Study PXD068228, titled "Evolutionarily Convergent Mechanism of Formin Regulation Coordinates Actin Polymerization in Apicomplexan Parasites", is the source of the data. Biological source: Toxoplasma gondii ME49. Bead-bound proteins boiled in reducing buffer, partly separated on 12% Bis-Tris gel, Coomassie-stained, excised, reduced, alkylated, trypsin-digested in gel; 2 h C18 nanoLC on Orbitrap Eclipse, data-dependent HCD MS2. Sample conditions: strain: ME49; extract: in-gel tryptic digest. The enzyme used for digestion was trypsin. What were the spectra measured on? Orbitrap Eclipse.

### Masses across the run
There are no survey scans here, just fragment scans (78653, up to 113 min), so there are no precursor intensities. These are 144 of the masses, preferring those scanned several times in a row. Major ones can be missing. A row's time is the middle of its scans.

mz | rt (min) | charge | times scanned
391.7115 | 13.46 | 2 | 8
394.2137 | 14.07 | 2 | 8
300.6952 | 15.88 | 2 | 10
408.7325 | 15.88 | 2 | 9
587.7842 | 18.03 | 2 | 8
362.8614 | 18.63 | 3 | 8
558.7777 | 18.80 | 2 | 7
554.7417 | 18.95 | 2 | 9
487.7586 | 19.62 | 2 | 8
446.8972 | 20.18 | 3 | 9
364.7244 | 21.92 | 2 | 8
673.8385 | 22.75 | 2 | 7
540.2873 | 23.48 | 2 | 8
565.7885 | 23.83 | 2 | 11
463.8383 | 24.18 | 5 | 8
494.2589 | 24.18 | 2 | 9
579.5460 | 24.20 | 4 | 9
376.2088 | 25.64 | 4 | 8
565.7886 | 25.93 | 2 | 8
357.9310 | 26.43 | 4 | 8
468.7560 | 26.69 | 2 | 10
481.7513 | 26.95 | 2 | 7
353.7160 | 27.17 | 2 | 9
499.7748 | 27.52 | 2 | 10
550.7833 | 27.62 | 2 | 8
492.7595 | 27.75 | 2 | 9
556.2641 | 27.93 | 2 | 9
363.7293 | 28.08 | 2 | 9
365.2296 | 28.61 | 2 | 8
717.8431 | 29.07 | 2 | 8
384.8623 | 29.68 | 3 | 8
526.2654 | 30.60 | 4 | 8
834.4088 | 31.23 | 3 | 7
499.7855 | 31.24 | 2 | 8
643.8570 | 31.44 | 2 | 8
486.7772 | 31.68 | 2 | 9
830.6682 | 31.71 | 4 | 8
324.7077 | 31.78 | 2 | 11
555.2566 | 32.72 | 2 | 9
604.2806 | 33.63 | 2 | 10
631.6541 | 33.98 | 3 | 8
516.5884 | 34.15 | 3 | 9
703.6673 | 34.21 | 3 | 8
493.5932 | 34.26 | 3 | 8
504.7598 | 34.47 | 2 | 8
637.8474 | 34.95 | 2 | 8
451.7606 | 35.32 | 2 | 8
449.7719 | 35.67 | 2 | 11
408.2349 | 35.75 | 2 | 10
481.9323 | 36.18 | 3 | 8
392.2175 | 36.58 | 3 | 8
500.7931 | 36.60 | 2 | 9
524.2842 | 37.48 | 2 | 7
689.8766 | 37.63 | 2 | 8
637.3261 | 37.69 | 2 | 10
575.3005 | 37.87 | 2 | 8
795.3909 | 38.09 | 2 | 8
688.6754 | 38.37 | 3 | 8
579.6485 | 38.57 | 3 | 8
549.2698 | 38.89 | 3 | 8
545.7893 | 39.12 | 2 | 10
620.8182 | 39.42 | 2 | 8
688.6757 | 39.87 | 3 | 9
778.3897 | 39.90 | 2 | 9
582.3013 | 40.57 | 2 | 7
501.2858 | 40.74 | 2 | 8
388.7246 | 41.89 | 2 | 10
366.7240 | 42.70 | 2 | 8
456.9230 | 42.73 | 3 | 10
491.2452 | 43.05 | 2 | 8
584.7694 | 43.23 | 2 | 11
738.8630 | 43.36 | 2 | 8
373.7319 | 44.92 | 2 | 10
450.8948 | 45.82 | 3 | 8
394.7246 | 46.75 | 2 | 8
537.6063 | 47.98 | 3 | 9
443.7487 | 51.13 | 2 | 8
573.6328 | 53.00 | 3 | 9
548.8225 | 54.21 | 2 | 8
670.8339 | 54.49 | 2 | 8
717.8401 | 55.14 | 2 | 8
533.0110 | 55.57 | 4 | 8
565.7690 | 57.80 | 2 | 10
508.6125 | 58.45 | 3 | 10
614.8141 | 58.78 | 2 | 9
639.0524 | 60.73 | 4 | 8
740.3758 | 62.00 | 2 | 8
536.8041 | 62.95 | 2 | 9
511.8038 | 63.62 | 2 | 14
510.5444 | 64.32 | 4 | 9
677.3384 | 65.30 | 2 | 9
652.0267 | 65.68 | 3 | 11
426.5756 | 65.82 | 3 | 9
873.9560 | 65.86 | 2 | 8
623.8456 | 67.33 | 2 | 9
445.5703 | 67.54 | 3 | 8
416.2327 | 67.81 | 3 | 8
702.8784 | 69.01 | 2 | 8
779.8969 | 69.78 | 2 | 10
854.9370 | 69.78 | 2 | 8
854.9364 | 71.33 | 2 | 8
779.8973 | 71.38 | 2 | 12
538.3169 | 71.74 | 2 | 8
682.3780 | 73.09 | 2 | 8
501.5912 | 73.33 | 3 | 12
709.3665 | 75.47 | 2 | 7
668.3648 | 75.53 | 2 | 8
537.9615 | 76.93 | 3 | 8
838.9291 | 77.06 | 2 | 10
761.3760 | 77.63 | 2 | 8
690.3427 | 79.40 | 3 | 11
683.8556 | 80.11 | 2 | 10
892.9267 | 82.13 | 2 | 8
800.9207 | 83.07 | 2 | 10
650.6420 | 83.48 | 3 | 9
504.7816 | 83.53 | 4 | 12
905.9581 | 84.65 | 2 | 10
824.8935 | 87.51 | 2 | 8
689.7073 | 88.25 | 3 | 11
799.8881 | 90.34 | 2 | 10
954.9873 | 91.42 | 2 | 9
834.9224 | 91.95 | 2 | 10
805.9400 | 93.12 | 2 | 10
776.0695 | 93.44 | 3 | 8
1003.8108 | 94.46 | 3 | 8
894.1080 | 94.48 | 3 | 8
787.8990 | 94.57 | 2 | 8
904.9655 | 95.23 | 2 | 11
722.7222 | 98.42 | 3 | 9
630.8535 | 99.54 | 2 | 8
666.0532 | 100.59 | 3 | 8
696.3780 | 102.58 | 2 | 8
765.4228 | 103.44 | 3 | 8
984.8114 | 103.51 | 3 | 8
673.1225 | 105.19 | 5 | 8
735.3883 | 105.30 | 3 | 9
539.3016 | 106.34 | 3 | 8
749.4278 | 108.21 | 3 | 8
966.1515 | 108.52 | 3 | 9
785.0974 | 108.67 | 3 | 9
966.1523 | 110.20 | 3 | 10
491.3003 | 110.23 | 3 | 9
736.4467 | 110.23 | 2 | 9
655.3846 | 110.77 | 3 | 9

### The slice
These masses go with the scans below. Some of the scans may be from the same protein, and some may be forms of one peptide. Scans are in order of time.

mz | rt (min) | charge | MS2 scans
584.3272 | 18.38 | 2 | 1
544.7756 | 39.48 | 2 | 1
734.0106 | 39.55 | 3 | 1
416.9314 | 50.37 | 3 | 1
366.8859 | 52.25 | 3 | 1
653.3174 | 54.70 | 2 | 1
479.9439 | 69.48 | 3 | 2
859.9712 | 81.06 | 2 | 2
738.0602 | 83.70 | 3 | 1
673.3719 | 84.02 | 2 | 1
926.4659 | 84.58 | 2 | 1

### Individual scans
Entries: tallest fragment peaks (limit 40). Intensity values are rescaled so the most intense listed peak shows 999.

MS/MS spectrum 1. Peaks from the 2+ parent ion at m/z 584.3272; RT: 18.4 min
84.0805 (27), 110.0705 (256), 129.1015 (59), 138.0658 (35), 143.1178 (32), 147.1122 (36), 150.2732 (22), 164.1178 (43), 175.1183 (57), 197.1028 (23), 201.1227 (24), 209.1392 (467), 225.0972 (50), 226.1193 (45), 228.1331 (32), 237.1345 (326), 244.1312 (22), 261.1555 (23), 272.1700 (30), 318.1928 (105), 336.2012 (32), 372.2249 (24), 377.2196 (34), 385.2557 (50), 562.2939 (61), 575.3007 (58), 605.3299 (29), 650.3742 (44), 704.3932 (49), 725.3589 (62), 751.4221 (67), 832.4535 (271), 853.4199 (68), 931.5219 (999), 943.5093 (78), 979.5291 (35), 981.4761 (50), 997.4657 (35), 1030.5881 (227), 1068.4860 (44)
Best match: HVVGAVVETTR
Confidence: 0.99
From: Uncharacterized protein (TGME49_214600, S8G4F0)
Fragment ions: 175.1183: y1 | 377.2196: y3 | 605.3299: y5 | 704.3932: y6 | 832.4535: y8 | 931.5219: y9 | 1030.5881: y10 | 237.1345: b2 | 336.2012: b3 | 318.1928: b3-18 | 209.1392: a2 | 228.1331: int VGA | 110.0705: imm. H
Likely co-fragmented peptide: VSGAGAYGVSGSR/2 at m/z 584.29, with 244.1312: b3 | 562.2939: y6 | 725.3589: y7 | 853.4199: y9 | 981.4761: y11

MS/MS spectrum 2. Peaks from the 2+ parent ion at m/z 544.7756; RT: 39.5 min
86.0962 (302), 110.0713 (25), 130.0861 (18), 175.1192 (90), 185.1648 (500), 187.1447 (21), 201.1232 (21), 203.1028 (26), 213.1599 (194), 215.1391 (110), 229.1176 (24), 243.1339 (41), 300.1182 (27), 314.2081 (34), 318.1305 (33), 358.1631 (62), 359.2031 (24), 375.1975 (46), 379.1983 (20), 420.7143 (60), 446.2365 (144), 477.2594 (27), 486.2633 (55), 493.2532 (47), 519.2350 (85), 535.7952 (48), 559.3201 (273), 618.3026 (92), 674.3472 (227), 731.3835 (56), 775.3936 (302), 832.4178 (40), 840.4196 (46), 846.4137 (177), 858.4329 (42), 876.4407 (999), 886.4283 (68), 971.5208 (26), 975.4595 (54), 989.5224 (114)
Best match: LEDLVC(cam)SPR
Confidence: 0.99
From: Uncharacterized protein (TGME49_214600, S8G4F0)
Fragment ions: 175.1192: y1 | 359.2031: y3 | 519.2350: y4 | 618.3026: y5 | 731.3835: y6 | 846.4137: y7 | 975.4595: y8 | 243.1339: b2 | 358.1631: b3 | 215.1391: a2 | 86.0962: imm. L/I
Likely co-fragmented peptide: VLTTDLAAER/2 at m/z 544.80, with 213.1599: b2 | 314.2081: b3 | 375.1975: y3 | 446.2365: y4 | 559.3201: y5 | 674.3472: y6 | 775.3936: y7 | 876.4407: y8 | 989.5224: y9

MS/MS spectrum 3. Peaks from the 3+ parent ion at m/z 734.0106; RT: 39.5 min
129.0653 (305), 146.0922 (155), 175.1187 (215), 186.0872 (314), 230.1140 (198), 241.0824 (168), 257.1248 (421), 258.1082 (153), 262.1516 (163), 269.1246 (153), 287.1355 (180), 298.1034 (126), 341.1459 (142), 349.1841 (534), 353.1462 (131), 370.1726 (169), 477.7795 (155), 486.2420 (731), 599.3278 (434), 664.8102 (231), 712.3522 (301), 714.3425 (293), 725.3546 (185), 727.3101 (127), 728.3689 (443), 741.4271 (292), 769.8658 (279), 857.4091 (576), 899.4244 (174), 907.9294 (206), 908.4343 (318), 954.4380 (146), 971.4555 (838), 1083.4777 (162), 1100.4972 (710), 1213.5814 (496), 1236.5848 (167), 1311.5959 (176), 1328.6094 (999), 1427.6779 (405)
Best match: AGQETGTQVDLENEELHSSR
Confidence: 0.99
From: Uncharacterized protein (TGME49_214600, S8G4F0)
Fragment ions: 175.1187: y1 | 262.1516: y2 | 349.1841: y3 | 486.2420: y4 | 599.3278: y5 | 728.3689: y6 | 857.4091: y7 | 971.4555: y8 | 1100.4972: y9 | 1213.5814: y10 | 1328.6094: y11 | 664.8102: y11(2+) | 1427.6779: y12 | 714.3425: y12(2+) | 907.9294: y16(2+) | 129.0653: b2 | 257.1248: b3 | 769.8658: y13-17(2+) | 899.4244: y16-17(2+) | 186.0872: int GQ | 230.1140: int TQ | 258.1082: int QE | 269.1246: int GTQ-18 | 287.1355: int GTQ | 908.4343: y16(2+) iso1

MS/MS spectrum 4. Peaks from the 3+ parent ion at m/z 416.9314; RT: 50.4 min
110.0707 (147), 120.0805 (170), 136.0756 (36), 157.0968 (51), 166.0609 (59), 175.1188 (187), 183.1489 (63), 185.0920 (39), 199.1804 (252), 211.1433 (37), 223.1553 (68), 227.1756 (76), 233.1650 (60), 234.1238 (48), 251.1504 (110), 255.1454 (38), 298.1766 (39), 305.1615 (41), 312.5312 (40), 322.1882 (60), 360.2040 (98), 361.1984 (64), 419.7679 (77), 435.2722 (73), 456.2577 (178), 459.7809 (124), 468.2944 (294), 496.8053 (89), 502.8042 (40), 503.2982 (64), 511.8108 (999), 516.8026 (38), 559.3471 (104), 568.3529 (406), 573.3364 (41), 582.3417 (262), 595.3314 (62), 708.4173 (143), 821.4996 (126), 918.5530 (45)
Best match: LLSPLLRPSPR
Confidence: 0.99
From: Uncharacterized protein (TGME49_214600, S8G4F0)
Fragment ions: 175.1188: y1 | 456.2577: y4 | 419.7679: y7(2+) | 468.2944: y8(2+) | 312.5312: y8(3+) | 511.8108: y9(2+) | 568.3529: y10(2+) | 227.1756: b2 | 255.1454: y2-17 | 595.3314: y5-17 | 708.4173: y6-17 | 821.4996: y7-17 | 918.5530: y8-17 | 459.7809: y8-17(2+) | 502.8042: y9-18(2+) | 503.2982: y9-17(2+) | 559.3471: y10-18(2+) | 199.1804: a2 | 157.0968: int SP-28 | 183.1489: int PL-28 | 185.0920: int SP | 211.1433: int PL | 298.1766: int LSP

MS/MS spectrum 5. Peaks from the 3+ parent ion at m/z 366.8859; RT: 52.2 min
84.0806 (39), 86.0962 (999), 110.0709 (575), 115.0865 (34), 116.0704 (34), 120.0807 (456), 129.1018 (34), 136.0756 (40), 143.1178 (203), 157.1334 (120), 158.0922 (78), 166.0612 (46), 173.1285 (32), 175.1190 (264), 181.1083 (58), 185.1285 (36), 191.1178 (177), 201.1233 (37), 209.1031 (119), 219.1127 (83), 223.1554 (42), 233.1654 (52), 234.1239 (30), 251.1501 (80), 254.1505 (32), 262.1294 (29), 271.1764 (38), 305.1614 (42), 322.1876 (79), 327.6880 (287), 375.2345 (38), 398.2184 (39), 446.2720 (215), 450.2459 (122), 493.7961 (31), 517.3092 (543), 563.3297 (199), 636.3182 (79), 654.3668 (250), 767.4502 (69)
Best match: LAFLHAASIR
Confidence: 0.99
From: Uncharacterized protein (TGME49_214600, S8G4F0)
Fragment ions: 175.1190: y1 | 375.2345: y3 | 446.2720: y4 | 517.3092: y5 | 654.3668: y6 | 327.6880: y6(2+) | 767.4502: y7 | 185.1285: b2 | 158.0922: y1-17 | 271.1764: y2-17 | 157.1334: a2 | 173.1285: int SI-28 | 181.1083: int HA-28 | 191.1178: int AF-28 | 201.1233: int SI | 209.1031: int HA | 219.1127: int AF | 223.1554: int LH-28 | 251.1501: int LH | 322.1876: int LHA | 398.2184: int FLH | 86.0962: imm. L/I | 110.0709: imm. H | 120.0807: imm. F

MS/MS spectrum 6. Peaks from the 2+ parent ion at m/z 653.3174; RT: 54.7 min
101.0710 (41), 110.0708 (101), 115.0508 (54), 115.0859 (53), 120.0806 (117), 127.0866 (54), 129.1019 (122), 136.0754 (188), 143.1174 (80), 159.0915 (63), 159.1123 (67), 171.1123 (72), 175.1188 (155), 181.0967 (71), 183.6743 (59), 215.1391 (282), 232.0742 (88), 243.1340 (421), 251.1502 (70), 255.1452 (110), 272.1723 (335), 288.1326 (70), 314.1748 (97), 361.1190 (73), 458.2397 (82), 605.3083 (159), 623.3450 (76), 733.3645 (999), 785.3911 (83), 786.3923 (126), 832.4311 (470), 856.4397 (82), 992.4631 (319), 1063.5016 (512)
Best match: LEAC(cam)VGAFGEPR
Confidence: 0.99
From: Uncharacterized protein (TGME49_214600, S8G4F0)
Fragment ions: 175.1188: y1 | 272.1723: y2 | 458.2397: y4 | 605.3083: y5 | 733.3645: y7 | 832.4311: y8 | 992.4631: y9 | 1063.5016: y10 | 243.1340: b2 | 314.1748: b3 | 255.1452: y2-17 | 215.1391: a2 | 232.0742: int AC(cam) | 361.1190: int EAC(cam) | 120.0806: imm. F

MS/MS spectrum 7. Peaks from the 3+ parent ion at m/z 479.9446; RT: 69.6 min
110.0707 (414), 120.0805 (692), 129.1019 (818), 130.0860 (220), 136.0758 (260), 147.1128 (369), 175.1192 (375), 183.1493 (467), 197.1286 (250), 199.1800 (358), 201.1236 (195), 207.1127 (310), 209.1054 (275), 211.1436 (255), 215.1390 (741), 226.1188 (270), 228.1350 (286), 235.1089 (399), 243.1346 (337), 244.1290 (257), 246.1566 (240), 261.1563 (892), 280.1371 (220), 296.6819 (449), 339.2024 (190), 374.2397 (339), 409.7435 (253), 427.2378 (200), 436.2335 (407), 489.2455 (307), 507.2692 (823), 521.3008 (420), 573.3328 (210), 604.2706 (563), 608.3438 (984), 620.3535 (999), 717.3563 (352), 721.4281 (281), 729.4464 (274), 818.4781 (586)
Best match: VQAHALPLSFLNK
Confidence: 0.99
From: Uncharacterized protein (TGME49_214600, S8G4F0)
Fragment ions: 147.1128: y1 | 261.1563: y2 | 374.2397: y3 | 608.3438: y5 | 721.4281: y6 | 818.4781: y7 | 409.7435: y7(2+) | 228.1350: b2 | 436.2335: b4 | 507.2692: b5 | 620.3535: b6 | 129.1019: y1-18 | 130.0860: y1-17 | 244.1290: y2-17 | 183.1493: int LP-28 | 201.1236: int LS | 207.1127: int SF-28 | 209.1054: int AH | 211.1436: int LP | 235.1089: int SF | 110.0707: imm. H | 120.0805: imm. F

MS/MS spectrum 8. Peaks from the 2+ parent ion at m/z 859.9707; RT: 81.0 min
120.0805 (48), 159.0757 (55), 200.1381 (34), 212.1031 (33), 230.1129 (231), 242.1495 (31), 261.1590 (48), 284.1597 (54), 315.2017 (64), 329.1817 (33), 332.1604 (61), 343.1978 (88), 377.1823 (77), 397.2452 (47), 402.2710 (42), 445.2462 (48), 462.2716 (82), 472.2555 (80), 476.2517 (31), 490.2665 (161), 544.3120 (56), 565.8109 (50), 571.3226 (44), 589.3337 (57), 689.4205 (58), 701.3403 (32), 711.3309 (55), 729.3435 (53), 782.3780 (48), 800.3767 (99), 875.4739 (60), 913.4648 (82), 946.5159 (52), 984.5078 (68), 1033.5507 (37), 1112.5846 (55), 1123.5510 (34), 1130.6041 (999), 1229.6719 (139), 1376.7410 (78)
Best match: TGALFVPSAGESSLALAK
Confidence: 0.99
From: Uncharacterized protein (TGME49_214600, S8G4F0)
Fragment ions: 402.2710: y4 | 689.4205: y7 | 875.4739: y9 | 946.5159: y10 | 1033.5507: y11 | 1130.6041: y12 | 565.8109: y12(2+) | 1229.6719: y13 | 1376.7410: y14 | 159.0757: b2 | 230.1129: b3 | 343.1978: b4 | 490.2665: b5 | 589.3337: b6 | 200.1381: y2-18 | 1112.5846: y12-18 | 212.1031: b3-18 | 472.2555: b5-18 | 571.3226: b6-18 | 315.2017: a4 | 462.2716: a5 | 242.1495: int GAL | 261.1590: int LF | 284.1597: int VPS | 120.0805: imm. F

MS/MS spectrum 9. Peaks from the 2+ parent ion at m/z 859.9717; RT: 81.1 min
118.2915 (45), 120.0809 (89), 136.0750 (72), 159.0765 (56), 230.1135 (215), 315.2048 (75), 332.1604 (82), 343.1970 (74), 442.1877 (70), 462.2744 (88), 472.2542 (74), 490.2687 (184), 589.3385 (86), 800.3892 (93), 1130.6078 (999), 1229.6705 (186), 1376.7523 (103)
Same precursor as scan 8 and at about the same time. Shared peaks include scan 8's b2, b3, b4, b5, b6, y12, y13 and y14.
Best match: TGALFVPSAGESSLALAK
Confidence: 0.90
From: Uncharacterized protein (TGME49_214600, S8G4F0)
Fragment ions: 1130.6078: y12 | 1229.6705: y13 | 1376.7523: y14 | 159.0765: b2 | 230.1135: b3 | 343.1970: b4 | 490.2687: b5 | 589.3385: b6 | 472.2542: b5-18 | 315.2048: a4 | 462.2744: a5 | 120.0809: imm. F

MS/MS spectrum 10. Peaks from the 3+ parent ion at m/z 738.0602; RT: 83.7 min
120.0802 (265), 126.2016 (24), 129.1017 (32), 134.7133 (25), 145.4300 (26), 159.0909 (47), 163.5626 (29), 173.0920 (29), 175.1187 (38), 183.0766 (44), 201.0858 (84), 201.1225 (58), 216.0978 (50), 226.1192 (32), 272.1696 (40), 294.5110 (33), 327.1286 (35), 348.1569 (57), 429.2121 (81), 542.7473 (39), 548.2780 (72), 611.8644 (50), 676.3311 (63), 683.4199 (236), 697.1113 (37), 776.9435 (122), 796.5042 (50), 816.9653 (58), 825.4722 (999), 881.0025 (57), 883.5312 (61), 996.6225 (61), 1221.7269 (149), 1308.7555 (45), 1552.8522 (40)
Best match: EAFSQPPFSPQLSLPSVKPR
Confidence: 0.90
From: Uncharacterized protein (TGME49_214600, S8G4F0)
Fragment ions: 175.1187: y1 | 272.1696: y2 | 683.4199: y6 | 796.5042: y7 | 883.5312: y8 | 996.6225: y9 | 1221.7269: y11 | 1308.7555: y12 | 776.9435: y14(2+) | 825.4722: y15(2+) | 201.0858: b2 | 348.1569: b3 | 816.9653: y15-17(2+) | 881.0025: y16-17(2+) | 183.0766: b2-18 | 173.0920: a2 | 201.1225: int LS | 216.0978: int SQ | 226.1192: int QP | 429.2121: int PPFS | 120.0802: imm. F

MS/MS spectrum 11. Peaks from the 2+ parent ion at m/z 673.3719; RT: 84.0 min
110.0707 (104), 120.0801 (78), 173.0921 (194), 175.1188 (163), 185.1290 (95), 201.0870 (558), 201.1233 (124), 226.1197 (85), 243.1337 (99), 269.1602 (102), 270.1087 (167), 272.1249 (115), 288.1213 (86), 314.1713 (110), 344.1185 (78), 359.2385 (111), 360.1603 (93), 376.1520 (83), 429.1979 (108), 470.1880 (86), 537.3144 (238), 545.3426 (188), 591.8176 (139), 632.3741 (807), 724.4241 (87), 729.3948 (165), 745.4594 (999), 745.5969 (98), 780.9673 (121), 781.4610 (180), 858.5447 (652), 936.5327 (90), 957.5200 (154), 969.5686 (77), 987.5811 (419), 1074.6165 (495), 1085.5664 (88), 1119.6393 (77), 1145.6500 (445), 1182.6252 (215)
Best match: AEASEILSSVLAR
Confidence: 0.99
From: Uncharacterized protein (TGME49_214600, S8G4F0)
Fragment ions: 175.1188: y1 | 359.2385: y3 | 545.3426: y5 | 632.3741: y6 | 745.4594: y7 | 858.5447: y8 | 987.5811: y9 | 1074.6165: y10 | 1145.6500: y11 | 201.0870: b2 | 272.1249: b3 | 969.5686: y9-18 | 470.1880: b5-18 | 173.0921: a2 | 185.1290: int LA | 201.1233: int LS | 243.1337: int EI | 270.1087: int EAS-18 | 288.1213: int EAS

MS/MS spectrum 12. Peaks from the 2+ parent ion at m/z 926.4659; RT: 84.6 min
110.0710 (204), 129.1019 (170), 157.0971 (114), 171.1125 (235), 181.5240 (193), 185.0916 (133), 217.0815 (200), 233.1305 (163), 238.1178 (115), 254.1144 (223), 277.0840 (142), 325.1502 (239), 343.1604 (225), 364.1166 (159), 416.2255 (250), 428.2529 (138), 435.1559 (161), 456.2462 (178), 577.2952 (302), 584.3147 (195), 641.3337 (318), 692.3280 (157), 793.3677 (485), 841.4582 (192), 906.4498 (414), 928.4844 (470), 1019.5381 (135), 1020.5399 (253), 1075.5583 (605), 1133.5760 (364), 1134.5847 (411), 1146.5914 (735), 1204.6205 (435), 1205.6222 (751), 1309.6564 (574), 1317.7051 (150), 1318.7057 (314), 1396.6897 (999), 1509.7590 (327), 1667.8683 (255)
Best match: SPSALSYAFSSLGPAPGSR
Confidence: 0.99
From: Uncharacterized protein (TGME49_214600, S8G4F0)
Fragment ions: 416.2255: y4 | 584.3147: y6 | 641.3337: y7 | 841.4582: y9 | 928.4844: y10 | 1075.5583: y11 | 1146.5914: y12 | 1309.6564: y13 | 1396.6897: y14 | 1509.7590: y15 | 1667.8683: y17 | 185.0916: b2 | 343.1604: b4 | 456.2462: b5 | 254.1144: b3-18 | 325.1502: b4-18 | 906.4498: b9-18 | 157.0971: a2 | 428.2529: a5 | 171.1125: int LG

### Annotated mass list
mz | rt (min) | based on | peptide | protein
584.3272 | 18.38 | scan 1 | HVVGAVVETTR | Uncharacterized protein (S8G4F0)
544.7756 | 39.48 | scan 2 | LEDLVC(cam)SPR | Uncharacterized protein (S8G4F0)
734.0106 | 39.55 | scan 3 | AGQETGTQVDLENEELHSSR | Uncharacterized protein (S8G4F0)
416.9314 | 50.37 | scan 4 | LLSPLLRPSPR | Uncharacterized protein (S8G4F0)
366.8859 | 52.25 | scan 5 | LAFLHAASIR | Uncharacterized protein (S8G4F0)
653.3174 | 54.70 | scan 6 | LEAC(cam)VGAFGEPR | Uncharacterized protein (S8G4F0)
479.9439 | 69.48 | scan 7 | VQAHALPLSFLNK | Uncharacterized protein (S8G4F0)
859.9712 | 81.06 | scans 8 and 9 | TGALFVPSAGESSLALAK | Uncharacterized protein (S8G4F0)
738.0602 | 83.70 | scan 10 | EAFSQPPFSPQLSLPSVKPR | Uncharacterized protein (S8G4F0)
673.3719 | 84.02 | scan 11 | AEASEILSSVLAR | Uncharacterized protein (S8G4F0)
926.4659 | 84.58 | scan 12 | SPSALSYAFSSLGPAPGSR | Uncharacterized protein (S8G4F0)

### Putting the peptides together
- Scans 1, 2, 3, 4, 5, 6, 7, 8, 9, 10, 11 and 12: 11 peptides of Uncharacterized protein (TGME49_214600, S8G4F0). These scans cover residues 1994-2004, 2216-2227, 2414-2432, 2557-2569, 2647-2657, 3085-3094, 3318-3337, 3505-3524, 3549-3561, 3667-3684 and 3979-3987 of its 4063 residues.